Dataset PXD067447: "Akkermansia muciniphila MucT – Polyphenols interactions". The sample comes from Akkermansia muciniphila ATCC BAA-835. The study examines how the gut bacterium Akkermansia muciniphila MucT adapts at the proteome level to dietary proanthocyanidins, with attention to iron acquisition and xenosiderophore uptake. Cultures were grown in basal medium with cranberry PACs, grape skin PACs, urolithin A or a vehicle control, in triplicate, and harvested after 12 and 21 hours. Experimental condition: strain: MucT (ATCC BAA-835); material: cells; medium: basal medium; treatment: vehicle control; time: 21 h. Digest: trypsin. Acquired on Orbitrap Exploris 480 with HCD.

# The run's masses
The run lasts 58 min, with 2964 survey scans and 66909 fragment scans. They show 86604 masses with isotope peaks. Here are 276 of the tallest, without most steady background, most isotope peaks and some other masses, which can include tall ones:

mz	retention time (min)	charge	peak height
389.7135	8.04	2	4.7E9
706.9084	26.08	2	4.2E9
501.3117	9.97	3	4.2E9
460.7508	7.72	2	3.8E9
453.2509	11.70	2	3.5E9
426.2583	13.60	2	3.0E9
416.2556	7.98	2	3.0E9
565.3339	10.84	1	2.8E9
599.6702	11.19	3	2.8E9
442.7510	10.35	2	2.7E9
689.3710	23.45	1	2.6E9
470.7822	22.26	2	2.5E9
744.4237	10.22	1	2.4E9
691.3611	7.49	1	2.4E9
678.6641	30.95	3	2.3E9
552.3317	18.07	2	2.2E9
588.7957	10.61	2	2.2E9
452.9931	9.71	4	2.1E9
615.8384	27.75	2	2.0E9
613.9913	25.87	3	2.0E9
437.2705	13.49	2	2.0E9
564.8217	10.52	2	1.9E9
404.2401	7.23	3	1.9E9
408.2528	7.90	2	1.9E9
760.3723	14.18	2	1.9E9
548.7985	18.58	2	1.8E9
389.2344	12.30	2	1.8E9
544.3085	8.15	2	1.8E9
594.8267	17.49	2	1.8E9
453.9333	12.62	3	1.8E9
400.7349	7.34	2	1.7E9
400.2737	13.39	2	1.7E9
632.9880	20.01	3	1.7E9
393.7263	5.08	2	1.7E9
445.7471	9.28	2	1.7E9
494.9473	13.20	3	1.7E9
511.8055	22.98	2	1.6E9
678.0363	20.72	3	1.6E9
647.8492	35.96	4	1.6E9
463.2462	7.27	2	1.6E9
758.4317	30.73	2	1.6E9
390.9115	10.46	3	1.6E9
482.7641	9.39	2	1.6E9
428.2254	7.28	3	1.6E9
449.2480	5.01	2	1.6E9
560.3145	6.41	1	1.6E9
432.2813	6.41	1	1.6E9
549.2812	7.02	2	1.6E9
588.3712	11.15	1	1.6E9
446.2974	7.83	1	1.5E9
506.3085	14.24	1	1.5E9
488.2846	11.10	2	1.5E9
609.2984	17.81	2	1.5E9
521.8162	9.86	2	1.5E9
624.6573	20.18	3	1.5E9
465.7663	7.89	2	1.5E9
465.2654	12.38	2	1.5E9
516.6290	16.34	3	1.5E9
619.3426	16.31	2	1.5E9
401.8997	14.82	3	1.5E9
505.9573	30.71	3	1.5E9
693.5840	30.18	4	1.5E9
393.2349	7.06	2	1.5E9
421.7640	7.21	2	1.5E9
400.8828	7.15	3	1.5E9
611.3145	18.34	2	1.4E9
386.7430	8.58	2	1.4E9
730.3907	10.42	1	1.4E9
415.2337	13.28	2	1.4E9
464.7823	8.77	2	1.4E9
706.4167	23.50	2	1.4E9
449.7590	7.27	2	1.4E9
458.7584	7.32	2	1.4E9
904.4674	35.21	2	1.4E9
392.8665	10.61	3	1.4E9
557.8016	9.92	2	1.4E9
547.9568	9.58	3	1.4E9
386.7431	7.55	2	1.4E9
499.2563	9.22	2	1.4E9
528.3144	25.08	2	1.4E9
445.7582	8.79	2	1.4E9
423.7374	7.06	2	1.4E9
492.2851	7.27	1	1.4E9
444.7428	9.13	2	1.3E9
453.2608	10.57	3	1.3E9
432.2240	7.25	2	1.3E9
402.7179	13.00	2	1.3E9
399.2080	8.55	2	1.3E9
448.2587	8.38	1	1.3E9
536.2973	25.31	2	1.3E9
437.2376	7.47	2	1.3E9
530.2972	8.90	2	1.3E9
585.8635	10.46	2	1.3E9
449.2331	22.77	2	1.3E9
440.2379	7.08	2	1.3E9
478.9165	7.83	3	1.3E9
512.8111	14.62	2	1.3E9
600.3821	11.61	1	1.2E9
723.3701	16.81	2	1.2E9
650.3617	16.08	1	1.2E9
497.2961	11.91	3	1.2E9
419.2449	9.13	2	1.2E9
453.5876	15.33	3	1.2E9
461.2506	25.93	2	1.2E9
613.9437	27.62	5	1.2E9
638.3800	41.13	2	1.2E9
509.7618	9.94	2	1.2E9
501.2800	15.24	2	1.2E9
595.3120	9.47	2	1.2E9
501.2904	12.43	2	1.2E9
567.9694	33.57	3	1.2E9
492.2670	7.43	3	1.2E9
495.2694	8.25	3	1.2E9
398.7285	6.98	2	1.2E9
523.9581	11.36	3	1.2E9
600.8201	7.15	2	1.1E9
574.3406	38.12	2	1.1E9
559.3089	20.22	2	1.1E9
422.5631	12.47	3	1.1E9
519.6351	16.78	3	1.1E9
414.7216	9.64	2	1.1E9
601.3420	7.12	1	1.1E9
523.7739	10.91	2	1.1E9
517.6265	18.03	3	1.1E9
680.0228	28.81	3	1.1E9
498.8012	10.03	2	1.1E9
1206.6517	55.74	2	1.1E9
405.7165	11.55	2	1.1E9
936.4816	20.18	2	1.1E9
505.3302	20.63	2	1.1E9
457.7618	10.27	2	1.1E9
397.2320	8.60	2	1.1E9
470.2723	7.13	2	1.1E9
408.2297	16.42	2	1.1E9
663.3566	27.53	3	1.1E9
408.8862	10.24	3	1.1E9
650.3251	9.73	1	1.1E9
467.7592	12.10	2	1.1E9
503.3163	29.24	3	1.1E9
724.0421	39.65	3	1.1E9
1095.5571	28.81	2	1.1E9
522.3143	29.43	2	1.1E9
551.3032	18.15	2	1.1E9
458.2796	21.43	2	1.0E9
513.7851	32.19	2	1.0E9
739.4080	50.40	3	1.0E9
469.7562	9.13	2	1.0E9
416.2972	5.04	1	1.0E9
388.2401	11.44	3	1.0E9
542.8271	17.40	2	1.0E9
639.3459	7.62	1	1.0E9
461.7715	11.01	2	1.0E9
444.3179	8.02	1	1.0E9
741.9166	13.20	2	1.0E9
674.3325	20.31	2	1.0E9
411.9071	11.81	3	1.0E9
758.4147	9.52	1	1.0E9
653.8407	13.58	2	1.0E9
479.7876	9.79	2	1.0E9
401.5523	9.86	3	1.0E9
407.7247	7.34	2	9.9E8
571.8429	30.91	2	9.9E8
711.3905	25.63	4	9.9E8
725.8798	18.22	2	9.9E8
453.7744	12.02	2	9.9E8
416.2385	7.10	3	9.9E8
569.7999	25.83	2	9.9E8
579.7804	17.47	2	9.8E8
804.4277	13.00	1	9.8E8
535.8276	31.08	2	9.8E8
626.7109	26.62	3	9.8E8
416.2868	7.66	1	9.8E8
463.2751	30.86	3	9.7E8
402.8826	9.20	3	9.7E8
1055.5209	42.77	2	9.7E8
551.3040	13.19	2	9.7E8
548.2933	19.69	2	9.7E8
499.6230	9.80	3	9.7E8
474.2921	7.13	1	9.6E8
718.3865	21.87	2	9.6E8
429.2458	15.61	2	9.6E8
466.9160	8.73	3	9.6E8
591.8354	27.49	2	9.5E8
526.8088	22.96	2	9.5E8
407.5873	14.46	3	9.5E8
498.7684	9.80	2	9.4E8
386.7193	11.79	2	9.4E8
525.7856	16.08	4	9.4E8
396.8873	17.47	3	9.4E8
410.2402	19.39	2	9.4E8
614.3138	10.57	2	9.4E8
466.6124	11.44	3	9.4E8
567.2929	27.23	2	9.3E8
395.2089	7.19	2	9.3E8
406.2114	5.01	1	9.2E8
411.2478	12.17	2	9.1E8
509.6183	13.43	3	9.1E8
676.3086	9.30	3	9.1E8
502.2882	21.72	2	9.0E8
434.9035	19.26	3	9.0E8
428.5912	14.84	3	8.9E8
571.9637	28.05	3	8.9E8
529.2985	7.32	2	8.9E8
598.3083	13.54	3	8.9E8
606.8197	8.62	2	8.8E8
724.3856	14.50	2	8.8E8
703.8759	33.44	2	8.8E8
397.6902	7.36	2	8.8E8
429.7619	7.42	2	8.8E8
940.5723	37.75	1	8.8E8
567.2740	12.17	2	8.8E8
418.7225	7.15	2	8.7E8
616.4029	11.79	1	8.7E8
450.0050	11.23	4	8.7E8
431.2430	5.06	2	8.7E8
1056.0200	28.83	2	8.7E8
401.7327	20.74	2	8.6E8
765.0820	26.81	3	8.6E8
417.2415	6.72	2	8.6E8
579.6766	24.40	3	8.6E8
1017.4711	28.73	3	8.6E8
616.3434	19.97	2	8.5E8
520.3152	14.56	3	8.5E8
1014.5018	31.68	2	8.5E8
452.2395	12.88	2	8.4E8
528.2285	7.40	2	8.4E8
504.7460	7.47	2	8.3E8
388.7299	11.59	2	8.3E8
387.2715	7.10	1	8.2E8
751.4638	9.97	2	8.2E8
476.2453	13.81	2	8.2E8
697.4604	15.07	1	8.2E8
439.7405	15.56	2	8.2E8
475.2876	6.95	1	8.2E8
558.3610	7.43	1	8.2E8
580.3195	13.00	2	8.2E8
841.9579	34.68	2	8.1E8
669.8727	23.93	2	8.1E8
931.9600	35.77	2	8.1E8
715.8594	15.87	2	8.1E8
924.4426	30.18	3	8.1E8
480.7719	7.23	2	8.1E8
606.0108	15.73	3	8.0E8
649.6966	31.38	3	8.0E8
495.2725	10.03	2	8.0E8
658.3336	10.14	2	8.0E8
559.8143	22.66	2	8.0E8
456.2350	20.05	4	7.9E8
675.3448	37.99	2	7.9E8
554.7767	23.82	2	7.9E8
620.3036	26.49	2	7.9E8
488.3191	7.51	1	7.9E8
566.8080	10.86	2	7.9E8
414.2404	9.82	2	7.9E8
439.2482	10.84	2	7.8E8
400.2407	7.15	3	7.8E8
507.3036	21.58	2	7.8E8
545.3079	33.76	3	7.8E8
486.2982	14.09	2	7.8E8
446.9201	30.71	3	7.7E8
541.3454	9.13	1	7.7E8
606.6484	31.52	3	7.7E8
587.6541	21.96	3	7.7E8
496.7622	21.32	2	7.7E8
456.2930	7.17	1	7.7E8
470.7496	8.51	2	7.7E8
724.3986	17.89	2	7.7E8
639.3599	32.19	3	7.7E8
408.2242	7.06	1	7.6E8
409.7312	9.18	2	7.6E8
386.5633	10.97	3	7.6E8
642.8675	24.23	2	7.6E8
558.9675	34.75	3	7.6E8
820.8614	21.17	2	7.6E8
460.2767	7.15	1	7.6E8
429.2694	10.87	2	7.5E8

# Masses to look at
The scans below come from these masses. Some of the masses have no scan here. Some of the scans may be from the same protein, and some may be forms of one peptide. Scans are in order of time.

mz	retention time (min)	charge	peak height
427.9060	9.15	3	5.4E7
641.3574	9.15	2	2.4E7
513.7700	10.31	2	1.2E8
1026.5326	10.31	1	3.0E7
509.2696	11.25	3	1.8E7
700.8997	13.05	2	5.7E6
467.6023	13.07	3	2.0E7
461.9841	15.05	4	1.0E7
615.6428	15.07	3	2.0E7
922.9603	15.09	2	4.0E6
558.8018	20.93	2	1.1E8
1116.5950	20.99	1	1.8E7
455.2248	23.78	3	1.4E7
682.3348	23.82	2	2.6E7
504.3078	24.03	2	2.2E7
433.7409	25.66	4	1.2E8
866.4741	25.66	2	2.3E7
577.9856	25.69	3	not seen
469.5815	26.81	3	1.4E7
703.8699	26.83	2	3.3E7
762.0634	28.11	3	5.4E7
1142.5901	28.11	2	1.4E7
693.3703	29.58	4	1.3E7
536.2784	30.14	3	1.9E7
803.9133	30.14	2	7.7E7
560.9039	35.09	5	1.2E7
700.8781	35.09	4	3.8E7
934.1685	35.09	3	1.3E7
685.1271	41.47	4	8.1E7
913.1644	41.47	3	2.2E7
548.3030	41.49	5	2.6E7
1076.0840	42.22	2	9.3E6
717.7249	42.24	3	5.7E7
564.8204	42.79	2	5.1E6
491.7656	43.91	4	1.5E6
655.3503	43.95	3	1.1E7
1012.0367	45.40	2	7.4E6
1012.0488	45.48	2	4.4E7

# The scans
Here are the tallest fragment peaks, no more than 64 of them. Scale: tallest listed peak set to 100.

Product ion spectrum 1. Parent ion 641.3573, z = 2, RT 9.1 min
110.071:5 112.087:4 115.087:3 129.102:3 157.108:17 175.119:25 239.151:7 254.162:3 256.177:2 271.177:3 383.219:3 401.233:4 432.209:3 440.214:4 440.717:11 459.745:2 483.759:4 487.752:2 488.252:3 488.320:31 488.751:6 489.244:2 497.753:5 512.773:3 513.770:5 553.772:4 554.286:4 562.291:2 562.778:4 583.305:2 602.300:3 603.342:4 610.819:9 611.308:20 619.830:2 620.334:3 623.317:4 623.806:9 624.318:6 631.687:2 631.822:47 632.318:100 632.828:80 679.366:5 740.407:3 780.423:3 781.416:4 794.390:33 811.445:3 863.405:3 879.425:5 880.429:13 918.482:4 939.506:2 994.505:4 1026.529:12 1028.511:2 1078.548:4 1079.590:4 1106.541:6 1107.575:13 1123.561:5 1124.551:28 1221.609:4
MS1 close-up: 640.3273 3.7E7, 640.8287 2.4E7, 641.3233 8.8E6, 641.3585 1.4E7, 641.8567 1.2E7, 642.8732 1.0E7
Match: VRSQAHDSILR
Confidence: 99%
Source protein: Uncharacterized protein (Amuc_0126, B2ULS6)
Fragment ions: Imm-H at 110.071, Imm-R-NH3 at 112.087, y1-H2O at 157.108, y1 at 175.119, b2-NH3 at 239.151, b2 at 256.177, y2-NH3 at 271.177, b8-H2O^2 at 432.209, y4 at 488.320, b9-H2O^2 at 488.751, b9-NH3^2 at 489.244, b9^2 at 497.753, y9^2 at 513.770, y10-NH3^2 at 583.305, y5 at 603.342, b6 at 679.366, y6 at 740.407, b7 at 794.390, y7 at 811.445, b8-H2O at 863.405, y8 at 939.506, b9 at 994.505, y9 at 1026.529, a10 at 1079.590, b10 at 1107.575

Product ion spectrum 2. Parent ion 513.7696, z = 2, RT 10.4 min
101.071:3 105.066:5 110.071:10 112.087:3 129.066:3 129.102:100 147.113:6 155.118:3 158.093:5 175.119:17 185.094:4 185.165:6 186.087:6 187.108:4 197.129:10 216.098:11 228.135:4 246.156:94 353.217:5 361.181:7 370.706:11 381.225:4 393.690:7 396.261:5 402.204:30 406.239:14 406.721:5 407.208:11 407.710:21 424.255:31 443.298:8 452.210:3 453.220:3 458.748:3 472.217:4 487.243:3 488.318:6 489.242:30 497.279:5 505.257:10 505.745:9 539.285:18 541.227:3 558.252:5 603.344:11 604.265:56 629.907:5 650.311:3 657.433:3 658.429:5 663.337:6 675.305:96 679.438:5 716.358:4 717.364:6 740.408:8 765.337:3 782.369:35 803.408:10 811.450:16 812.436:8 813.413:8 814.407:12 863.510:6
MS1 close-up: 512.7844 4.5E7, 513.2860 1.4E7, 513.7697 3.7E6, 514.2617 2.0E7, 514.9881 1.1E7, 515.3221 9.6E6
Relative to scan 1, this peptide measures about 255.18 Da lighter. The peaks in common include that scan's y1, y4, y5, y6 and y7.
Match: SQAHDSILR
Confidence: 90%
Source protein: Uncharacterized protein (Amuc_0126, B2ULS6)
Fragment ions: Imm-Q at 101.071, Imm-H at 110.071, Imm-R-NH3 at 112.087, y1-NH3 at 158.093, y1 at 175.119, b2 at 216.098, y6^2 at 370.706, y4 at 488.318, p-NH3^2 at 505.257, y5 at 603.344, y6 at 740.408, y7 at 811.450

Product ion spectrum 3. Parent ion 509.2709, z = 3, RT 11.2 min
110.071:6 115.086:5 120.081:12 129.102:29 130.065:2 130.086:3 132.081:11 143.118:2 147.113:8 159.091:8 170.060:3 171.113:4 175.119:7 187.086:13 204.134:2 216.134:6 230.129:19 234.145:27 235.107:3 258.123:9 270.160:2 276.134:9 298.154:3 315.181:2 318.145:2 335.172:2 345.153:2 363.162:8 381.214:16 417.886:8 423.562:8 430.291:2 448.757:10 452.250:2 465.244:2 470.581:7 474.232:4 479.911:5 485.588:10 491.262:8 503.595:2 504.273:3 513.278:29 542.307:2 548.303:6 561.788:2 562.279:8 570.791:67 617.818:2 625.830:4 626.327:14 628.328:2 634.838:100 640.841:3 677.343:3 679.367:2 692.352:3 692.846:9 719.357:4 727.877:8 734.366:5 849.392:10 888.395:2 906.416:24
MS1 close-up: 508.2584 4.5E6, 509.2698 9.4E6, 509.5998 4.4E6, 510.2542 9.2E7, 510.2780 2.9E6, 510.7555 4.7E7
Match: AWKDESLHERVR
Confidence: 90%
Source protein: Uncharacterized protein (Amuc_0126, B2ULS6)
Fragment ions: Imm-H at 110.071, Imm-W at 159.091, y1 at 175.119, a2 at 230.129, b2 at 258.123, int WK at 315.181, y10^3 at 423.562, y3 at 430.291, y7^2 at 448.757, y11^3 at 485.588, p-NH3^3 at 503.595, y8-H2O^2 at 504.273, y8^2 at 513.278, y4-NH3 at 542.307, y9-H2O^2 at 561.788, y9-NH3^2 at 562.279, y9^2 at 570.791, y10-H2O^2 at 625.830, y10-NH3^2 at 626.327, y10^2 at 634.838, y5-NH3 at 679.367, y11^2 at 727.877

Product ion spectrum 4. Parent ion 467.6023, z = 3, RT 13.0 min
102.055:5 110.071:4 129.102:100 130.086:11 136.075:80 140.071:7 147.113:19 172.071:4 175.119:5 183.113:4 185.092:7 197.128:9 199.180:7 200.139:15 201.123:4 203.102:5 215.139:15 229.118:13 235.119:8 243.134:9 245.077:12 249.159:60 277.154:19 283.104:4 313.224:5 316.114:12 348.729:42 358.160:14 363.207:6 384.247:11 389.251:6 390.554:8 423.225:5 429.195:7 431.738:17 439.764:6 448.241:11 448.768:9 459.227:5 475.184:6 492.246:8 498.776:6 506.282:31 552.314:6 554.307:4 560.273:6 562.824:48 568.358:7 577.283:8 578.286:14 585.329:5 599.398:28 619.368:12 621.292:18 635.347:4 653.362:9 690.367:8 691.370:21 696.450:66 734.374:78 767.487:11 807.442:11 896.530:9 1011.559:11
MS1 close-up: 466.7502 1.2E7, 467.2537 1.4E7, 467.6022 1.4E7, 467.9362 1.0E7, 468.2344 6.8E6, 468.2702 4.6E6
Match: YLIDEAPPAKRK
Confidence: 99%
Source protein: Uncharacterized protein (Amuc_0126, B2ULS6)
Fragment ions: Imm-E at 102.055, y1-H2O at 129.102, y1-NH3 at 130.086, Imm-Y at 136.075, y1 at 147.113, int AK at 200.139, int ID-CO at 201.123, int ID at 229.118, int DE at 245.077, a2 at 249.159, b2 at 277.154, int DEA at 316.114, y6^2 at 348.729, int IDE at 358.160, y7^2 at 384.247, int IDEA at 429.195, y8-H2O^2 at 439.764, y8^2 at 448.768, y9^2 at 506.282, y10-NH3^2 at 554.307, y10^2 at 562.824, y5 at 599.398, y11^2 at 619.368, y6 at 696.450, y7 at 767.487, y8 at 896.530, y9 at 1011.559

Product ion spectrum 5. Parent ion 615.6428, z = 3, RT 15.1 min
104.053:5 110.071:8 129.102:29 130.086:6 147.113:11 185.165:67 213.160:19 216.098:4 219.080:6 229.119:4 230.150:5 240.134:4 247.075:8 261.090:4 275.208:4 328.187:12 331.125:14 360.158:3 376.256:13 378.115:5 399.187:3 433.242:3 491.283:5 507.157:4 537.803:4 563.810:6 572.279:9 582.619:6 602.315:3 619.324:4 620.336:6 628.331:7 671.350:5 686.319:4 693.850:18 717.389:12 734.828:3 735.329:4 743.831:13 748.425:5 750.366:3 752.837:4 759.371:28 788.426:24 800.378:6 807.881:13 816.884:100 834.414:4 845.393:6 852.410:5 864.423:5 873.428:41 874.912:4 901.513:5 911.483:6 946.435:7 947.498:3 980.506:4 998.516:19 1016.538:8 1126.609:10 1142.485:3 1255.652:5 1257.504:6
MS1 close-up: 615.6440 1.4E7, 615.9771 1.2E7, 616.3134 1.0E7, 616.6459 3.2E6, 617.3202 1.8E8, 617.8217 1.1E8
Match: VLDMMEKSYKEDTKK
Confidence: 99%
Source protein: Uncharacterized protein (Amuc_0126, B2ULS6)
Fragment ions: Imm-M at 104.053, y1-H2O at 129.102, y1-NH3 at 130.086, y1 at 147.113, a2 at 185.165, b2 at 213.160, int DM-CO at 219.080, int LD at 229.119, int TK at 230.150, int DM at 247.075, int ME at 261.090, y2 at 275.208, b3 at 328.187, int LDM at 360.158, y3 at 376.256, int DMM at 378.115, y4 at 491.283, int DMME at 507.157, y9^2 at 563.810, y14^3 at 582.619, y5-H2O at 602.315, y10-H2O^2 at 619.324, y10^2 at 628.331, y11^2 at 693.850, y6 at 748.425, y12-H2O^2 at 750.366, y12^2 at 759.371, y13-H2O^2 at 807.881, y13^2 at 816.884, y14-H2O^2 at 864.423, y14^2 at 873.428, y7 at 911.483, y8-H2O at 980.506, y8 at 998.516, y9 at 1126.609, y10 at 1255.652
Probably co-isolated: TNDIAGNISQAK, charge 2, m/z 616.32; its peaks: b2 at 216.098, b3 at 331.125, y4 at 433.242, y7 at 717.389, y8 at 788.426, y9 at 901.513, y10 at 1016.538

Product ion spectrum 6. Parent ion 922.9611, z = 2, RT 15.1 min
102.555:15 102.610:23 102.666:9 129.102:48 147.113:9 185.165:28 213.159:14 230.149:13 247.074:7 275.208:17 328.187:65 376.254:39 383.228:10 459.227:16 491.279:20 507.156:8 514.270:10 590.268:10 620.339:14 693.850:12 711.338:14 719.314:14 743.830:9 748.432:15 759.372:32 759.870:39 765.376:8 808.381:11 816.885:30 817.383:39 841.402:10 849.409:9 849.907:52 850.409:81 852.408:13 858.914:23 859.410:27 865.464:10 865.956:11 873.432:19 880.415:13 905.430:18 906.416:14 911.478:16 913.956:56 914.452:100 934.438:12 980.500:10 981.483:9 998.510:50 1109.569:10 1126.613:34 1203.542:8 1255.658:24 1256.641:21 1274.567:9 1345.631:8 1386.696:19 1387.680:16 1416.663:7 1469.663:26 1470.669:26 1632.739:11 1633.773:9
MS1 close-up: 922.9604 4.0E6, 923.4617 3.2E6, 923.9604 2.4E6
Same neutral mass as scan 5, in a different charge state and at about the same time. Shared peaks include that scan's y7, y8, y9, y10, y11^2, y12^2, y13^2 and y14^2.
Match: VLDMMEKSYKEDTKK
Confidence: 99%
Source protein: Uncharacterized protein (Amuc_0126, B2ULS6)
Fragment ions: y1-H2O at 129.102, y1 at 147.113, a2 at 185.165, b2 at 213.159, int TK at 230.149, int DM at 247.074, y2 at 275.208, b3 at 328.187, y3 at 376.254, b4 at 459.227, y4 at 491.279, int DMME at 507.156, b5 at 590.268, y11^2 at 693.850, b6 at 719.314, y12^2 at 759.372, y12^2 iso1 at 759.870, y13-NH3^2 at 808.381, y13^2 at 816.885, y13^2 iso1 at 817.383, b14-NH3^2 at 841.402, b14^2 at 849.907, b14^2 iso1 at 850.409, y14^2 at 873.432, y7 at 911.478, p-H2O^2 at 913.956, p-NH3^2 at 914.452, b8 at 934.438, y8-H2O at 980.500, y8-NH3 at 981.483, y8 at 998.510, y9 at 1126.613, y10 at 1255.658, y11 at 1386.696, b12 at 1469.663, b12 iso1 at 1470.669

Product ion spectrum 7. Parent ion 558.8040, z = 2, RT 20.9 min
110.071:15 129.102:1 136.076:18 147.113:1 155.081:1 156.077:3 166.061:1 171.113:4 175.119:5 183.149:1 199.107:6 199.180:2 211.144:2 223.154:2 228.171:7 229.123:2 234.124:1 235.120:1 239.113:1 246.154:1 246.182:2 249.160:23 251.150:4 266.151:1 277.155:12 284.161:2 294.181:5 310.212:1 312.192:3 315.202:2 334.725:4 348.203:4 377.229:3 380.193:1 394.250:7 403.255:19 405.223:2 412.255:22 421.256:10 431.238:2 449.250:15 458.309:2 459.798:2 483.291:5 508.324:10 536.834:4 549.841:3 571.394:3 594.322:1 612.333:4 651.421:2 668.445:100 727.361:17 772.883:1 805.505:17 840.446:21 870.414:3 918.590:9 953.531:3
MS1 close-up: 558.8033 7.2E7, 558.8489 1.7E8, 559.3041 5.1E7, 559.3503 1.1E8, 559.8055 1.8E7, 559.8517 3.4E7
Against scan 4, the neutral mass is about 284.19 Da lighter. Shared peaks include that scan's b2 and y1. Shifted by that mass: scan 4's y5 to 315.202 (y3 here), y6 to 412.255 (y4 here), y7 to 483.291 (y5 here), y8 to 612.333 (y6 here), y9 to 727.361 (y7 here).
Match: YLIDEAPPAK
Confidence: 99%
Source protein: Uncharacterized protein (Amuc_0126, B2ULS6)
Fragment ions: y1-H2O at 129.102, Imm-Y at 136.076, y1 at 147.113, a2 at 249.160, int APP at 266.151, b2 at 277.155, y3 at 315.202, y4 at 412.255, y5 at 483.291, y6-H2O at 594.322, y6 at 612.333, y7 at 727.361, y8 at 840.446, y9 at 953.531
Probably co-isolated: TPLHPIVLAR, charge 2, m/z 558.85; its peaks: y1 at 175.119, b2 at 199.107, y2 at 246.154, b3 at 312.192, b4 at 449.250, y4 at 458.309, y5 at 571.394, y6 at 668.445, y7 at 805.505, y8 at 918.590

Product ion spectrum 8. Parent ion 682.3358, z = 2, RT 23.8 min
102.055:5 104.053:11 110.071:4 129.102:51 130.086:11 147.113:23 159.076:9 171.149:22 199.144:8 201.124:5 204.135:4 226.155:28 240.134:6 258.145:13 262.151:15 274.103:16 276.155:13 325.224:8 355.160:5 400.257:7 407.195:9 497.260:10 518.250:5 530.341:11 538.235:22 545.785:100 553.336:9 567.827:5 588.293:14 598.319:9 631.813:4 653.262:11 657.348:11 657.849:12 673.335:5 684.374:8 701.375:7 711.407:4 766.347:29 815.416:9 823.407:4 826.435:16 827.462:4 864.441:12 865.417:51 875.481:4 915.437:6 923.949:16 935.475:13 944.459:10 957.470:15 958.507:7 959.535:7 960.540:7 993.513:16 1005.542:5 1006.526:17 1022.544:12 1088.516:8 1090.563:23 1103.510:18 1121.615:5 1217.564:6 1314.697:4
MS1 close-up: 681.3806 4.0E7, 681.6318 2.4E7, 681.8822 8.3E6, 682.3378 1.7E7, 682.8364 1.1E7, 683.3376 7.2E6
Match: TGDPKVLDMMEK
Confidence: 99%
Source protein: Uncharacterized protein (Amuc_0126, B2ULS6)
Fragment ions: Imm-E at 102.055, Imm-M at 104.053, y1-H2O at 129.102, y1-NH3 at 130.086, y1 at 147.113, b2 at 159.076, int PK at 226.155, y2-H2O at 258.145, b3 at 274.103, y2 at 276.155, int PKV at 325.224, y3 at 407.195, y8^2 at 497.260, y4 at 538.235, y9^2 at 545.785, int PKVLD at 553.336, b6 at 598.319, y11^2 at 631.813, y5 at 653.262, p-H2O^2 at 673.335, int PKVLDM at 684.374, b7 at 711.407, y6 at 766.347, b8 at 826.435, y7 at 865.417, b9 at 957.470, y8 at 993.513, b10 at 1088.516, y9 at 1090.563, b11 at 1217.564

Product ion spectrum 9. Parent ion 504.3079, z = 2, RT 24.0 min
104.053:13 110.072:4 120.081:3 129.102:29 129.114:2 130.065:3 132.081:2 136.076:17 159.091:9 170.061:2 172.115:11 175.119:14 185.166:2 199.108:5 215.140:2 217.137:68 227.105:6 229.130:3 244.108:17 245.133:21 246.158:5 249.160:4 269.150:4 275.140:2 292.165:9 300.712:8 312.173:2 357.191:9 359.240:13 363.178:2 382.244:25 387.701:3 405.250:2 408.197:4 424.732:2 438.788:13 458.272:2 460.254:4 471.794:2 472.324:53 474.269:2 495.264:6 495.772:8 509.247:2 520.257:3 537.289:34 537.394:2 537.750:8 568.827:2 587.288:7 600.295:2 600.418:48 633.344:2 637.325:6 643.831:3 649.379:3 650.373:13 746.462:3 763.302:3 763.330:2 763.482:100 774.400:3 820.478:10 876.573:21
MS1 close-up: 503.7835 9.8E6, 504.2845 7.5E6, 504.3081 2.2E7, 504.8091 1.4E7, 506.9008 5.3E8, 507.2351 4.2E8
Match: MLYKLLAR
Confidence: 99%
Source protein: Uncharacterized protein (Amuc_0126, B2ULS6)
Fragment ions: Imm-M at 104.053, Imm-R at 129.114, Imm-Y at 136.076, y1 at 175.119, a2 at 217.137, y2-NH3 at 229.130, b2 at 245.133, y2 at 246.158, int YK at 292.165, y5^2 at 300.712, y3 at 359.240, y6^2 at 382.244, int LYK at 405.250, b3 at 408.197, y7^2 at 438.788, y4 at 472.324, y5 at 600.418, b5 at 649.379, y6-NH3 at 746.462, y6 at 763.482, y7 at 876.573
Probably co-isolated: WGILPAGHR, charge 2, m/z 503.78; its peaks: b2 at 244.108, b3 at 357.191, y5 at 537.289, y6 at 650.373, y8 at 820.478

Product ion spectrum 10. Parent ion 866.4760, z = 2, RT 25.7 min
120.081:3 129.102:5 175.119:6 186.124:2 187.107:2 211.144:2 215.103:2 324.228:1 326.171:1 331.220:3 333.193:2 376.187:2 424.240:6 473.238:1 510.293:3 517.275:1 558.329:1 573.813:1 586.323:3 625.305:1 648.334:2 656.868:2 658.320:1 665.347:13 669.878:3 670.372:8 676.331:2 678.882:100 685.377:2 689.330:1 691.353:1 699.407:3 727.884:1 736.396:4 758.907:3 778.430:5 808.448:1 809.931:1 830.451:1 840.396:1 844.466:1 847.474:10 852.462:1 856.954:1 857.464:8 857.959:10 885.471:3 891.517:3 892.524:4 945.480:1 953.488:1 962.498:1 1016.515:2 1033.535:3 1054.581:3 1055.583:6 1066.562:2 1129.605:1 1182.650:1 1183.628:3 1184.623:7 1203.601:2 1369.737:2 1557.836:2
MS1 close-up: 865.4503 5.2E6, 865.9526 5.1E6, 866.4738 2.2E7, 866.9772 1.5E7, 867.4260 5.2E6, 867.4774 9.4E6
Match: LFDPLIADAKTSERR
Confidence: 99%
Source protein: Uncharacterized protein (Amuc_0126, B2ULS6)
Fragment ions: Imm-F at 120.081, y1 at 175.119, int PL at 211.144, int PLI at 324.228, int DPL at 326.171, y2 at 331.220, b3 at 376.187, y7^2 at 424.240, b4 at 473.238, int PLIAD at 510.293, y9^2 at 517.275, a5 at 558.329, y10^2 at 573.813, b5 at 586.323, y12-H2O^2 at 669.878, y12-NH3^2 at 670.372, y12^2 at 678.882, b6 at 699.407, y13-NH3^2 at 727.884, y13^2 at 736.396, y14^2 at 809.931, y7-NH3 at 830.451, y7 at 847.474, p-H2O^2 at 857.464, p-NH3^2 at 857.959, b8 at 885.471, y8-NH3 at 945.480, y8 at 962.498, y9-NH3 at 1016.515, y9 at 1033.535, y10-NH3 at 1129.605, b14 at 1557.836
Probably co-isolated: DVFGKEYLLPAHQGR, charge 2, m/z 865.46; its peaks: b2 at 215.103, y6 at 665.347, b6 at 676.331, y7 at 778.430, y8 at 891.517, y9 at 1054.581, y10 at 1183.628

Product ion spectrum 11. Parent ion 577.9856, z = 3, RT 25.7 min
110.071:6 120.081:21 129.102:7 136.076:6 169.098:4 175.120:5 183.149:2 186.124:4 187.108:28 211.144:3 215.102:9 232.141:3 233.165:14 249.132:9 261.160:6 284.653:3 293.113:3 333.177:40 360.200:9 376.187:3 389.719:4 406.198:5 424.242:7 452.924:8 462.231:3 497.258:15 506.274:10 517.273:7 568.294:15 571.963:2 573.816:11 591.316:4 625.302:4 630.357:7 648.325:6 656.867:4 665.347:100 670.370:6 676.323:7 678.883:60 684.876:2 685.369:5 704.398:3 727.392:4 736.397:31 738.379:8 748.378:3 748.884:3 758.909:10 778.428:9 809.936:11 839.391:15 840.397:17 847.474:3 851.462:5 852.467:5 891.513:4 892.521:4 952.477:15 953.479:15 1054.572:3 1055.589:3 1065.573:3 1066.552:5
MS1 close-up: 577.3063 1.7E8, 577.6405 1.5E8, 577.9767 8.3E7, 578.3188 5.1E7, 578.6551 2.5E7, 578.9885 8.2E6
The same neutral mass as scan 10, in a different charge state and at about the same time. The peaks in common include that scan's y1, y7, y7^2, y9^2, y10^2, y12^2, y13^2 and y14^2.
Match: LFDPLIADAKTSERR
Confidence: 99%
Source protein: Uncharacterized protein (Amuc_0126, B2ULS6)
Fragment ions: Imm-F at 120.081, y1 at 175.120, a2 at 233.165, b2 at 261.160, b3 at 376.187, y7^2 at 424.242, y12^3 at 452.924, y9^2 at 517.273, y10^2 at 573.816, y11^2 at 630.357, y12-NH3^2 at 670.370, y12^2 at 678.883, y13-H2O^2 at 727.392, y13^2 at 736.397, y14^2 at 809.936, y7 at 847.474
Probably co-isolated: DVFGKEYLLPAHQGR, charge 3, m/z 577.31; its peaks: b2 at 215.102, y2 at 232.141, y3 at 360.200, y4 at 497.258, y5 at 568.294, y6 at 665.347, y7 at 778.428, b7 at 839.391, y8 at 891.513, b8 at 952.477

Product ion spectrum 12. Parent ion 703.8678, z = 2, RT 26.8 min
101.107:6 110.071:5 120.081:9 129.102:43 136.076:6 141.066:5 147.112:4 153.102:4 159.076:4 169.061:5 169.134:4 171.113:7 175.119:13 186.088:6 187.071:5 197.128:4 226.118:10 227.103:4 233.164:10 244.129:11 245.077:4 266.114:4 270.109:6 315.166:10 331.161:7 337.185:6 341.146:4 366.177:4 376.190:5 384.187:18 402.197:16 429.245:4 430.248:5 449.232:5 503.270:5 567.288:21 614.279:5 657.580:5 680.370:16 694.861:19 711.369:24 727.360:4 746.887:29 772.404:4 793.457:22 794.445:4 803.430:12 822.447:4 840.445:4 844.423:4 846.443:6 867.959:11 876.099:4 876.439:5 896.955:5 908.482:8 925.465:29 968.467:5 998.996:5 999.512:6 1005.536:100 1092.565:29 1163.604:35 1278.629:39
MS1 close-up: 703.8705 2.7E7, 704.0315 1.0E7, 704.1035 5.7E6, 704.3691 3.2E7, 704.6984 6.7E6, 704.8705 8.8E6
Match: KDASPDLISSAFR
Confidence: 99%
Source protein: Uncharacterized protein (Amuc_0126, B2ULS6)
Fragment ions: a1 at 101.107, Imm-F at 120.081, int AS-H2O at 141.066, int AS at 159.076, y1 at 175.119, int DA at 187.071, b2-H2O at 226.118, b2-NH3 at 227.103, b2 at 244.129, b3 at 315.166, b4-H2O at 384.187, b4 at 402.197, y9^2 at 503.270, y5 at 567.288, b6 at 614.279, y6 at 680.370, p-H2O^2 at 694.861, b7 at 727.360, y7 at 793.457, b8 at 840.445, y8 at 908.482, y9 at 1005.536, y10 at 1092.565, y11 at 1163.604, y12 at 1278.629

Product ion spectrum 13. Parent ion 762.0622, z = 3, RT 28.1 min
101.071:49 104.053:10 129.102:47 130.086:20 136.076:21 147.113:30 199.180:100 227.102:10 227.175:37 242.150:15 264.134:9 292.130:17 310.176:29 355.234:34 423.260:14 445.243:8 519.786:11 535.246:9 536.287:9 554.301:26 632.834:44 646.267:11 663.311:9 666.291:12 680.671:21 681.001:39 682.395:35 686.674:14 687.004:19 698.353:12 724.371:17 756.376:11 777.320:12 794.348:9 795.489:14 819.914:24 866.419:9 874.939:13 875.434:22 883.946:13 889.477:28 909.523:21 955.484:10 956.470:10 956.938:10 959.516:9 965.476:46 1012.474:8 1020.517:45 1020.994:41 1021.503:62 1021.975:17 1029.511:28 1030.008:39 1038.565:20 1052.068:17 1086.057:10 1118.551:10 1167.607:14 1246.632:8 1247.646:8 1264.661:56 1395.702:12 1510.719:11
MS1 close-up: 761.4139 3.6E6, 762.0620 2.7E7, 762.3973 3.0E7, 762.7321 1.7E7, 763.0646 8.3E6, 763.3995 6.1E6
Match: LLQYQKDMPEENIKMLYK
Confidence: 99%
Source protein: Uncharacterized protein (Amuc_0126, B2ULS6)
Fragment ions: Imm-Q at 101.071, Imm-M at 104.053, y1-H2O at 129.102, y1-NH3 at 130.086, Imm-Y at 136.076, y1 at 147.113, a2 at 199.180, int PE at 227.102, b2 at 227.175, int LQ at 242.150, int QY-CO at 264.134, int QY at 292.130, y2 at 310.176, b3 at 355.234, y3 at 423.260, b7^2 at 445.243, y8^2 at 519.786, y4-H2O at 536.287, y4 at 554.301, y10^2 at 632.834, y5 at 682.395, y16^3 at 686.674, y16^3 iso1 at 687.004, y11^2 at 698.353, y17^3 at 724.371, y13^2 at 819.914, y14-H2O^2 at 874.939, y14-NH3^2 at 875.434, y14^2 at 883.946, b7 at 889.477, y7 at 909.523, y15-H2O^2 at 956.470, y15^2 at 965.476, b8 at 1020.517, y16-NH3^2 at 1020.994, y16-NH3^2 iso1 at 1021.503, y16^2 at 1029.511, y16^2 iso1 at 1030.008, y8 at 1038.565, y17^2 at 1086.057, y9 at 1167.607, y10 at 1264.661, y11 at 1395.702, y12 at 1510.719

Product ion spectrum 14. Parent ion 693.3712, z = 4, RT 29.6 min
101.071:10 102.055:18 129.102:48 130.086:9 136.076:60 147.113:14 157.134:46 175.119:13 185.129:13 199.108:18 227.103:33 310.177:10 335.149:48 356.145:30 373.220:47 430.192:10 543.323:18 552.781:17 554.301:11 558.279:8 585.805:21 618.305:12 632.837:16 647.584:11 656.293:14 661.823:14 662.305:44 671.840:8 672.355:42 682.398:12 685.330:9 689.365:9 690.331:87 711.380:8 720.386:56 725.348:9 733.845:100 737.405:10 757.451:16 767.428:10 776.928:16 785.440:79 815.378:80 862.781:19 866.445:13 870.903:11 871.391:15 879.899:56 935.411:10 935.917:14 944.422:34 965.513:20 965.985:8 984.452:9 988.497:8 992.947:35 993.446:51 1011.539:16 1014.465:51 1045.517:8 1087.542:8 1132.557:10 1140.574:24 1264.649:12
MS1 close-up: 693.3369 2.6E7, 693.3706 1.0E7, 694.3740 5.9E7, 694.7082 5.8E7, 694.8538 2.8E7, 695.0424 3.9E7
Against scan 13, this peptide measures about 486.29 Da heavier. The peaks in common include that scan's y1, y2, y4, y5 and y10^2.
Match: ALSSKLLQYQKDMPEENIKMLYK
Confidence: 90%
Source protein: Uncharacterized protein (Amuc_0126, B2ULS6)
Fragment ions: Imm-Q at 101.071, Imm-E at 102.055, y1-H2O at 129.102, y1-NH3 at 130.086, Imm-Y at 136.076, y1 at 147.113, a2 at 157.134, b2 at 185.129, y2 at 310.177, y4 at 554.301, y10^2 at 632.837, y5 at 682.398, y21^3 at 862.781, b17^2 at 988.497
Probably co-isolated: KVSVEELPEEYSGSMTLGRNLDGCR, charge 4, m/z 693.09; its peaks: y1 at 175.119, y3 at 335.149, b6 at 672.355, b7 at 785.440, b9 at 1011.539, b10 at 1140.574

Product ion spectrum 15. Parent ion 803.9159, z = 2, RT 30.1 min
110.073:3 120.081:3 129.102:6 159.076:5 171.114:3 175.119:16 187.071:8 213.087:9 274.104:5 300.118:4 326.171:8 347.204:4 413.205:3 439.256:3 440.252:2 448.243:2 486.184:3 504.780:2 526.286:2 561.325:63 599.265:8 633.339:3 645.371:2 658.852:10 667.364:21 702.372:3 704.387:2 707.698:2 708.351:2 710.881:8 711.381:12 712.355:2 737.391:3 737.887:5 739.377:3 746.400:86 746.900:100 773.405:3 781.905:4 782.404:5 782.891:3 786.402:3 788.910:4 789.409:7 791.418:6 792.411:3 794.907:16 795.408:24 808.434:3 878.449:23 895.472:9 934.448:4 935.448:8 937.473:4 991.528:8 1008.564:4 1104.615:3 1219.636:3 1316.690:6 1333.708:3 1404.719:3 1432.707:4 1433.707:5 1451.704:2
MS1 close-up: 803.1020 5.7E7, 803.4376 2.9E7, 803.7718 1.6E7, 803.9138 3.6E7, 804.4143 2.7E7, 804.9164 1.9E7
Match: DASPDLISSAFRTAR
Confidence: 99%
Source protein: Uncharacterized protein (Amuc_0126, B2ULS6)
Fragment ions: Imm-F at 120.081, a2 at 159.076, y1 at 175.119, b2 at 187.071, int PD at 213.087, b3 at 274.104, int SPD at 300.118, int PDL at 326.171, y3 at 347.204, int SPDL at 413.205, int PDLI at 439.256, y8^2 at 448.243, b5 at 486.184, y9^2 at 504.780, int PDLIS at 526.286, y10^2 at 561.325, b6 at 599.265, y5-NH3 at 633.339, y12-NH3^2 at 658.852, y12^2 at 667.364, y13-NH3^2 at 702.372, y6-NH3 at 704.387, b14-NH3^2 at 708.351, y13^2 at 710.881, y13^2 iso1 at 711.381, b7 at 712.355, y14-H2O^2 at 737.391, y14-NH3^2 at 737.887, y14^2 at 746.400, y14^2 iso1 at 746.900, y7-NH3 at 791.418, p-H2O^2 at 794.907, p-NH3^2 at 795.408, y7 at 808.434, y8-NH3 at 878.449, y8 at 895.472, y9-NH3 at 991.528, y9 at 1008.564, y10-NH3 at 1104.615, y11-NH3 at 1219.636, y12-NH3 at 1316.690, y12 at 1333.708, a14 at 1404.719, b14 at 1432.707, b14 iso1 at 1433.707

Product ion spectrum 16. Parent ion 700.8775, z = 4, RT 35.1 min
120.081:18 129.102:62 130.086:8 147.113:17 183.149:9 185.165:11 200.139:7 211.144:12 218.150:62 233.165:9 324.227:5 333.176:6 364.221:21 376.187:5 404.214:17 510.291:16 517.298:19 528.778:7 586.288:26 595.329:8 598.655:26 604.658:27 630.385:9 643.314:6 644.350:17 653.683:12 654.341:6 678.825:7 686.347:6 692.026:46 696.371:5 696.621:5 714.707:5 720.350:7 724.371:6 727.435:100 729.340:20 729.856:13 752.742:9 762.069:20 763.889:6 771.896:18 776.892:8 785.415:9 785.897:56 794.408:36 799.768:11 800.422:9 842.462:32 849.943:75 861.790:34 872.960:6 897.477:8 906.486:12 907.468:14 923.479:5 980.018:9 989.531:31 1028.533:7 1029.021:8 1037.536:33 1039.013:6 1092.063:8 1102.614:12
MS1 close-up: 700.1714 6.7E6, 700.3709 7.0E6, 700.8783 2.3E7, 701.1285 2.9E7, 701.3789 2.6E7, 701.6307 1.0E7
Match: VLSVDRDRDDNATLKLFDPLIADAK
Confidence: 99%
Source protein: Uncharacterized protein (Amuc_0126, B2ULS6)
Fragment ions: Imm-F at 120.081, y1-H2O at 129.102, y1-NH3 at 130.086, y1 at 147.113, int PL-CO at 183.149, a2 at 185.165, y2-H2O at 200.139, int PL at 211.144, y2 at 218.150, int PLI at 324.227, y3 at 333.176, y7^2 at 364.221, int LFD at 376.187, y4 at 404.214, int PLIAD at 510.291, y5 at 517.298, b9^2 at 528.778, b10^2 at 586.288, b16^3 at 604.658, y6 at 630.385, b11^2 at 643.314, b17^3 at 653.683, b12^2 at 678.825, b18^3 at 692.026, p-H2O^4 at 696.371, p-NH3^4 at 696.621, b13-H2O^2 at 720.350, b19^3 at 724.371, y7 at 727.435, b20^3 at 762.069, b14-H2O^2 at 776.892, b7 at 785.415, b14^2 at 785.897, b21^3 at 799.768, y8 at 842.462, b15^2 at 849.943, b23^3 at 861.790, b16-H2O^2 at 897.477, b16^2 at 906.486, b17^2 at 980.018, y9 at 989.531, b18-H2O^2 at 1028.533, b18-NH3^2 at 1029.021, b18^2 at 1037.536, y10 at 1102.614

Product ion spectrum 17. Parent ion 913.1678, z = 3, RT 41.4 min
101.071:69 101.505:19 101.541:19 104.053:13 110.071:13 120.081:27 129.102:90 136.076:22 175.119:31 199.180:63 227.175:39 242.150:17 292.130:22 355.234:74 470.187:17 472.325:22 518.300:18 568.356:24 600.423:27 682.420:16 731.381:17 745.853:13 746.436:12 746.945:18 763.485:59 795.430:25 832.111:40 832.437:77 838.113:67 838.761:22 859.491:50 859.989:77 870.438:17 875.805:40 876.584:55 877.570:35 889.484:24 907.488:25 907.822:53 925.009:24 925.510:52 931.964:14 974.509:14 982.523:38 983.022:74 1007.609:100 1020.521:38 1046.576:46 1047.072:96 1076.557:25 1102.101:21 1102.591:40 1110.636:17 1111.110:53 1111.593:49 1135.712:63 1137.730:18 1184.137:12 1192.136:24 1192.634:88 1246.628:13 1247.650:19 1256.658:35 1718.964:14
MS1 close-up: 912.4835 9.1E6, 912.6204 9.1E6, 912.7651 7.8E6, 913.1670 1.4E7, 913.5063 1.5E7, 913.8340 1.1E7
Against scan 13, this peptide measures about 453.32 Da heavier. The peaks in common include that scan's b2, b3, b7 and b8. Moved by the same mass: scan 13's y1 to 600.423 (y5 here), y2 to 763.485 (y6 here), y3 to 876.584 (y7 here), y4 to 1007.609 (y8 here), y5 to 1135.712 (y9 here).
Match: LLQYQKDMPEENIKMLYKLLAR
Confidence: 99%
Source protein: Uncharacterized protein (Amuc_0126, B2ULS6)
Fragment ions: Imm-Q at 101.071, Imm-M at 104.053, Imm-Y at 136.076, y1 at 175.119, a2 at 199.180, b2 at 227.175, int LQ at 242.150, int QY at 292.130, b3 at 355.234, int PEEN at 470.187, y4 at 472.325, b4 at 518.300, y9^2 at 568.356, y5 at 600.423, y12^2 at 746.436, y6 at 763.485, y14^2 at 859.491, y14^2 iso1 at 859.989, y7 at 876.584, b7 at 889.484, p-NH3^3 at 907.488, p-NH3^3 iso1 at 907.822, y15^2 at 925.009, y15^2 iso1 at 925.510, y16^2 at 982.523, y16^2 iso1 at 983.022, y8 at 1007.609, b8 at 1020.521, y17^2 at 1046.576, y17^2 iso1 at 1047.072, y18-NH3^2 at 1102.101, y9 at 1135.712, y19^2 at 1192.136, b10 at 1246.628, y20-NH3^2 at 1247.650

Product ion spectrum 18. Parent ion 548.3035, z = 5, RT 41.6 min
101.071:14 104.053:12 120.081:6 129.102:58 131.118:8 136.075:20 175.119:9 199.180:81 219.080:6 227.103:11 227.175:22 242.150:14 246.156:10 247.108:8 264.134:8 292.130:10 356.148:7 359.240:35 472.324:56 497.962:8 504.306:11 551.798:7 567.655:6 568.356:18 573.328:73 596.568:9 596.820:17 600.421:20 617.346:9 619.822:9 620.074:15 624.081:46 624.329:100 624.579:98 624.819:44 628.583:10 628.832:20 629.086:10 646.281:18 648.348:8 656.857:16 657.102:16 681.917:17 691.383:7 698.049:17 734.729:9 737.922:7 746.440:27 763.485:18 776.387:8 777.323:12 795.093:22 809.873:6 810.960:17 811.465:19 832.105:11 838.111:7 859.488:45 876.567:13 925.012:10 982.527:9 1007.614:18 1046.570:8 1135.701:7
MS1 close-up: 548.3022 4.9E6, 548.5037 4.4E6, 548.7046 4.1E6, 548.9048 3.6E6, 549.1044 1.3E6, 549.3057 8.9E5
The same neutral mass as scan 17, at another charge and at about the same time. The peaks in common include scan 17's y8, y9, y9^2, y12^2, y14^2, y15^2, y16^2 and y17^2.
Match: LLQYQKDMPEENIKMLYKLLAR
Confidence: 99%
Source protein: Uncharacterized protein (Amuc_0126, B2ULS6)
Fragment ions: Imm-Q at 101.071, Imm-M at 104.053, Imm-Y at 136.075, y1 at 175.119, a2 at 199.180, int PE at 227.103, b2 at 227.175, int LQ at 242.150, y2 at 246.156, int QY-CO at 264.134, int QY at 292.130, int PEE at 356.148, y3 at 359.240, y4 at 472.324, y12^3 at 497.962, y8^2 at 504.306, y9^2 at 568.356, y14^3 at 573.328, y5 at 600.421, y11^2 at 681.917, y17^3 at 698.049, y12-NH3^2 at 737.922, y12^2 at 746.440, y6 at 763.485, y19^3 at 795.093, y13^2 at 810.960, y13^2 iso1 at 811.465, y14^2 at 859.488, y7 at 876.567, y15^2 at 925.012, y16^2 at 982.527, y8 at 1007.614, y17^2 at 1046.570, y9 at 1135.701

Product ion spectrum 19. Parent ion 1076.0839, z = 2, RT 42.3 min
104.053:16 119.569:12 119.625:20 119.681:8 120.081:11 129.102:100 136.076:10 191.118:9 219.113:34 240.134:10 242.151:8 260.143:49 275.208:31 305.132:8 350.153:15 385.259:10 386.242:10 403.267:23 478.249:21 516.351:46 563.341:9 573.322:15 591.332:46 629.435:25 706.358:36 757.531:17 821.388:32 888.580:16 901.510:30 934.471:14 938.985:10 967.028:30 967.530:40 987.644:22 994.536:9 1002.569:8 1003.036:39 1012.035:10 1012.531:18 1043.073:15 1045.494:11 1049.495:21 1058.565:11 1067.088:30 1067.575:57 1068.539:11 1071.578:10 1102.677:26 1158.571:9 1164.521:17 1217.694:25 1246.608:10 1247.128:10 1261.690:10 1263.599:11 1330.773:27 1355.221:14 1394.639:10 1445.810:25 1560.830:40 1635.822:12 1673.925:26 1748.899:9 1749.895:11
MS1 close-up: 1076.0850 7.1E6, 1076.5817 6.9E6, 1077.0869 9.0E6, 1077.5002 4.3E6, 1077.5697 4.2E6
Match: FAMKLDDLDDVMKILQKK
Confidence: 99%
Source protein: Uncharacterized protein (Amuc_0126, B2ULS6)
Fragment ions: Imm-M at 104.053, Imm-F at 120.081, y1-H2O at 129.102, a2 at 191.118, b2 at 219.113, int LQ at 242.151, int MK at 260.143, y2 at 275.208, b3 at 350.153, y3-H2O at 385.259, y3-NH3 at 386.242, y3 at 403.267, b4 at 478.249, y4 at 516.351, a5 at 563.341, b5-H2O at 573.322, b5 at 591.332, y5 at 629.435, b6 at 706.358, y6 at 757.531, b7 at 821.388, y7 at 888.580, y15^2 at 901.510, b8 at 934.471, b16^2 at 938.985, y16^2 at 967.028, y16^2 iso1 at 967.530, y8 at 987.644, b17^2 at 1003.036, b9 at 1049.495, p-H2O^2 at 1067.088, p-NH3^2 at 1067.575, y9 at 1102.677, b10 at 1164.521, y10 at 1217.694, b11 at 1263.599, y11 at 1330.773, b12 at 1394.639, y12 at 1445.810, y13 at 1560.830, b14 at 1635.822, y14 at 1673.925, b15 at 1748.899, b15 iso1 at 1749.895

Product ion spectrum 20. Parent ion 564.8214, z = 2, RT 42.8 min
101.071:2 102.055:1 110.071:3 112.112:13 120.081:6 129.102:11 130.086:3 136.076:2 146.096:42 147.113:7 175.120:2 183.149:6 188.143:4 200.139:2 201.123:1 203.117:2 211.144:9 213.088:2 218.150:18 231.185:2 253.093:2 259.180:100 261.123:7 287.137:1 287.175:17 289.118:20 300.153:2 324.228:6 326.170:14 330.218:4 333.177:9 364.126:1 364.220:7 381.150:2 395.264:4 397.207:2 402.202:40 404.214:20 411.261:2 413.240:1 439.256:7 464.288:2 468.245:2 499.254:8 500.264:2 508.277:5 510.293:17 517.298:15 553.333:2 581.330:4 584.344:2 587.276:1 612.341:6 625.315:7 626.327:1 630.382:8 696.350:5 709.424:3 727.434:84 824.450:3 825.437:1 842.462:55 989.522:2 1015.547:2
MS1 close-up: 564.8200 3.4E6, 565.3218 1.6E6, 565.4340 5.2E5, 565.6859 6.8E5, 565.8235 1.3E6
Against scan 16, the neutral mass is about 1671.85 Da lighter. The peaks in common include that scan's y3, y4, y5, y6, y7, y7^2, y8 and y9.
Match: (+26)-LFDPLIADAK
Confidence: 75%
Source protein: Uncharacterized protein (Amuc_0126, B2ULS6), if the peptide is right
Fragment ions: a1 at 112.112, Imm-F at 120.081, y1-H2O at 129.102, y1-NH3 at 130.086, y1 at 147.113, int PL-CO at 183.149, y2-H2O at 200.139, y2-NH3 at 201.123, int PL at 211.144, int DP at 213.088, y2 at 218.150, a2 at 259.180, b2 at 287.175, int IAD at 300.153, int PLI at 324.228, int DPL at 326.170, y3 at 333.177, y7^2 at 364.220, int PLIA at 395.264, b3 at 402.202, y4 at 404.214, int LIAD at 413.240, int DPLI at 439.256, b4 at 499.254, int PLIAD at 510.293, y5 at 517.298, int PLIADA at 581.330, a5 at 584.344, b5 at 612.341, y6 at 630.382, y7-H2O at 709.424, y7 at 727.434, y8-H2O at 824.450, y8-NH3 at 825.437, y8 at 842.462, y9 at 989.522

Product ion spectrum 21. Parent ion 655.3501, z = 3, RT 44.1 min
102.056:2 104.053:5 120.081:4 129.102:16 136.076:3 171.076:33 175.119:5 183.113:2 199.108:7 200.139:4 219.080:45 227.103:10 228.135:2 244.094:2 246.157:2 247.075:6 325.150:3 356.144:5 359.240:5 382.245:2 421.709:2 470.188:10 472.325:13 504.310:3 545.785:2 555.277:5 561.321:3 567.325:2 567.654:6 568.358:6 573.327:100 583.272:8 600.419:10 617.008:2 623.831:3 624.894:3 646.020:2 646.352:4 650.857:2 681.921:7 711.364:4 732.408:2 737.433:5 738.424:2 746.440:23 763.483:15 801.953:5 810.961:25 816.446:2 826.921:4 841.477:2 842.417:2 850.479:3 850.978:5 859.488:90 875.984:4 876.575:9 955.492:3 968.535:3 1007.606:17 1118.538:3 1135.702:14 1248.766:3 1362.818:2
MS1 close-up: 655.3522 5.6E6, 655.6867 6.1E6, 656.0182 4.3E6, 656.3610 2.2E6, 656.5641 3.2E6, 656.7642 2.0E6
Relative to scan 18, the neutral mass is about 773.45 Da lighter. Shared peaks include scan 18's y8^2, y9, y9^2, y11^2, y12^2, y13^2, y14^2 and y14^3.
Match: DMPEENIKMLYKLLAR
Confidence: 99%
Source protein: Uncharacterized protein (Amuc_0126, B2ULS6)
Fragment ions: Imm-E at 102.056, Imm-M at 104.053, Imm-Y at 136.076, y1 at 175.119, int PE-CO at 199.108, int NI-CO at 200.139, a2 at 219.080, int PE at 227.103, int NI at 228.135, int EN at 244.094, y2 at 246.157, b2 at 247.075, int PEE at 356.144, y3 at 359.240, y6^2 at 382.245, int PEEN at 470.188, y4 at 472.325, y8^2 at 504.310, y9^2 at 568.358, y14^3 at 573.327, int PEENI at 583.272, y5 at 600.419, y15^3 at 617.008, y10^2 at 624.894, y11^2 at 681.921, int PEENIK at 711.364, y12-H2O^2 at 737.433, y12^2 at 746.440, y6 at 763.483, y13-H2O^2 at 801.953, y13^2 at 810.961, y14-H2O^2 at 850.479, y14-NH3^2 at 850.978, y14^2 at 859.488, y7 at 876.575, y8 at 1007.606, y9 at 1135.702, y11 at 1362.818

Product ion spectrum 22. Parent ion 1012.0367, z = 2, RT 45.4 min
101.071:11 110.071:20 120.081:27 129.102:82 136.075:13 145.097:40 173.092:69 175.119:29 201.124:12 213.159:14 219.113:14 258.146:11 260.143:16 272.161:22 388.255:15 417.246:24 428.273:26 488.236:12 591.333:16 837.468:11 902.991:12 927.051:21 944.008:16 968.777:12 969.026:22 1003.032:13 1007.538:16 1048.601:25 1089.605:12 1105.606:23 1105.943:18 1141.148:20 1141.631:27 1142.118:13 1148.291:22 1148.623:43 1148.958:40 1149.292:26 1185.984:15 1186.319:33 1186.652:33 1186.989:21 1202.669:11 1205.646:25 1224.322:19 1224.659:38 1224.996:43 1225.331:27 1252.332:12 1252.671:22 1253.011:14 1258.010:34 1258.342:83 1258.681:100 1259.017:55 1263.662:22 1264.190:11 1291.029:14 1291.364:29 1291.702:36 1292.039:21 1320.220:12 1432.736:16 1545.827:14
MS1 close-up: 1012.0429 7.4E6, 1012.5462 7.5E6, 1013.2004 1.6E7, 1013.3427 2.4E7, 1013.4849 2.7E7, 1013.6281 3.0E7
Against scan 19, this peptide measures about 128.09 Da lighter. Recurring here: scan 19's b2 and b5. Shifted by that mass: that scan's y4 to 388.255 (y3 here), y10 to 1089.605 (y9 here), y11 to 1202.669 (y10 here), y13 to 1432.736 (y12 here), y14 to 1545.827 (y13 here).
Match: FAMKLDDLDDVMKILQK
Confidence: 90%
Source protein: Uncharacterized protein (Amuc_0126, B2ULS6)
Fragment ions: Imm-Q at 101.071, Imm-F at 120.081, y1-H2O at 129.102, b2 at 219.113, y2-NH3 at 258.146, y3 at 388.255, b5 at 591.333, y14^2 at 837.468, y15^2 at 902.991, p-H2O^2 at 1003.032, y9 at 1089.605, y10 at 1202.669, y12 at 1432.736, y13 at 1545.827

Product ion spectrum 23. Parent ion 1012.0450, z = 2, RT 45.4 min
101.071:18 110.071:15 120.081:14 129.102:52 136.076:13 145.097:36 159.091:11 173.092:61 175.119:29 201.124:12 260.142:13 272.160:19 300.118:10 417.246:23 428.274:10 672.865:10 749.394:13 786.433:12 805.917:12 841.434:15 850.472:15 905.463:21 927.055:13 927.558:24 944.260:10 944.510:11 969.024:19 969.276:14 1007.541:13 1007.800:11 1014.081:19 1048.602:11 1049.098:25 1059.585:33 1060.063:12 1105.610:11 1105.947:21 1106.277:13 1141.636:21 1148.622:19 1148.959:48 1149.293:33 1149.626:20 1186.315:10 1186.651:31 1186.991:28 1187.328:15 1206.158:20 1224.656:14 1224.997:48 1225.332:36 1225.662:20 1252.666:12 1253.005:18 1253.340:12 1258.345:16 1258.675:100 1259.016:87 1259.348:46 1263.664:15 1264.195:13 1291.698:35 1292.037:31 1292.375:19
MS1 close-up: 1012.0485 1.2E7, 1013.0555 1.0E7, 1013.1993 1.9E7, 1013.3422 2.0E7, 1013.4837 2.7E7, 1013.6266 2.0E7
Match: FAMKLDDLDDVMKILQK
Confidence: 60%
Alternatives: TFQNKTRLYVSPWLNR (10%)
Different peptides fit this precursor.
Source protein: Uncharacterized protein (Amuc_0126, B2ULS6), if the peptide is right
Fragment ions, taking the likeliest candidate: Imm-Q at 101.071, Imm-F at 120.081, y1-H2O at 129.102

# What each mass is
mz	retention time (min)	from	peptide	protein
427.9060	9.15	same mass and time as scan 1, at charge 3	VRSQAHDSILR	Uncharacterized protein (B2ULS6)
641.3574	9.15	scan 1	VRSQAHDSILR	Uncharacterized protein (B2ULS6)
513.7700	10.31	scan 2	SQAHDSILR	Uncharacterized protein (B2ULS6)
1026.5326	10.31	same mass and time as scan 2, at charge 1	SQAHDSILR	Uncharacterized protein (B2ULS6)
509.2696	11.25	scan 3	AWKDESLHERVR	Uncharacterized protein (B2ULS6)
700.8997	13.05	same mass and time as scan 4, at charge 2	YLIDEAPPAKRK	Uncharacterized protein (B2ULS6)
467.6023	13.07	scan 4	YLIDEAPPAKRK	Uncharacterized protein (B2ULS6)
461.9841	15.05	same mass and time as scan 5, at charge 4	VLDMMEKSYKEDTKK	Uncharacterized protein (B2ULS6)
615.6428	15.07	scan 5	VLDMMEKSYKEDTKK	Uncharacterized protein (B2ULS6)
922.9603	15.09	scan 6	VLDMMEKSYKEDTKK	Uncharacterized protein (B2ULS6)
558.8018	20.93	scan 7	YLIDEAPPAK	Uncharacterized protein (B2ULS6)
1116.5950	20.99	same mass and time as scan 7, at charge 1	YLIDEAPPAK	Uncharacterized protein (B2ULS6)
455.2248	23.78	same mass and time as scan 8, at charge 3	TGDPKVLDMMEK	Uncharacterized protein (B2ULS6)
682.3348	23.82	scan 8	TGDPKVLDMMEK	Uncharacterized protein (B2ULS6)
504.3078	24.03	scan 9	MLYKLLAR	Uncharacterized protein (B2ULS6)
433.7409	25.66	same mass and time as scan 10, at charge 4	LFDPLIADAKTSERR	Uncharacterized protein (B2ULS6)
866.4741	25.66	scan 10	LFDPLIADAKTSERR	Uncharacterized protein (B2ULS6)
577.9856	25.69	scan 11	LFDPLIADAKTSERR	Uncharacterized protein (B2ULS6)
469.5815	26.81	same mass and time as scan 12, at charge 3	KDASPDLISSAFR	Uncharacterized protein (B2ULS6)
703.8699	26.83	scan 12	KDASPDLISSAFR	Uncharacterized protein (B2ULS6)
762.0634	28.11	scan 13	LLQYQKDMPEENIKMLYK	Uncharacterized protein (B2ULS6)
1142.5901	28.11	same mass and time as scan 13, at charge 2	LLQYQKDMPEENIKMLYK	Uncharacterized protein (B2ULS6)
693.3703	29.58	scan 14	ALSSKLLQYQKDMPEENIKMLYK	Uncharacterized protein (B2ULS6)
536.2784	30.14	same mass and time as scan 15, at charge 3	DASPDLISSAFRTAR	Uncharacterized protein (B2ULS6)
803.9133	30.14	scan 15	DASPDLISSAFRTAR	Uncharacterized protein (B2ULS6)
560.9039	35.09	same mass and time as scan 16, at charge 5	VLSVDRDRDDNATLKLFDPLIADAK	Uncharacterized protein (B2ULS6)
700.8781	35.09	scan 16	VLSVDRDRDDNATLKLFDPLIADAK	Uncharacterized protein (B2ULS6)
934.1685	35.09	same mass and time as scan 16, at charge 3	VLSVDRDRDDNATLKLFDPLIADAK	Uncharacterized protein (B2ULS6)
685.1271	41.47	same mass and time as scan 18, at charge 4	LLQYQKDMPEENIKMLYKLLAR	Uncharacterized protein (B2ULS6)
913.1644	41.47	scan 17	LLQYQKDMPEENIKMLYKLLAR	Uncharacterized protein (B2ULS6)
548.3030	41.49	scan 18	LLQYQKDMPEENIKMLYKLLAR	Uncharacterized protein (B2ULS6)
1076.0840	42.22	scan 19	FAMKLDDLDDVMKILQKK	Uncharacterized protein (B2ULS6)
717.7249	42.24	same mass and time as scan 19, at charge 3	FAMKLDDLDDVMKILQKK	Uncharacterized protein (B2ULS6)
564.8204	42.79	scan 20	(+26)-LFDPLIADAK (uncertain)	Uncharacterized protein (B2ULS6), if the peptide is right
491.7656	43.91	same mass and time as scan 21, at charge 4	DMPEENIKMLYKLLAR	Uncharacterized protein (B2ULS6)
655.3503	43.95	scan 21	DMPEENIKMLYKLLAR	Uncharacterized protein (B2ULS6)
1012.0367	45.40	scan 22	FAMKLDDLDDVMKILQK	Uncharacterized protein (B2ULS6)
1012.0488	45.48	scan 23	FAMKLDDLDDVMKILQK (uncertain)	Uncharacterized protein (B2ULS6), if the peptide is right

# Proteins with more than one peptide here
- Scans 1, 2, 3, 4, 5, 6, 7, 8, 9, 10, 11, 12, 13, 14, 15, 16, 17, 18, 19, 21 and 22: 18 peptides of Uncharacterized protein (Amuc_0126, B2ULS6). These scans cover residues 482-573 and 596-646 of its 769 residues. Scans 20 and 23 may belong here too.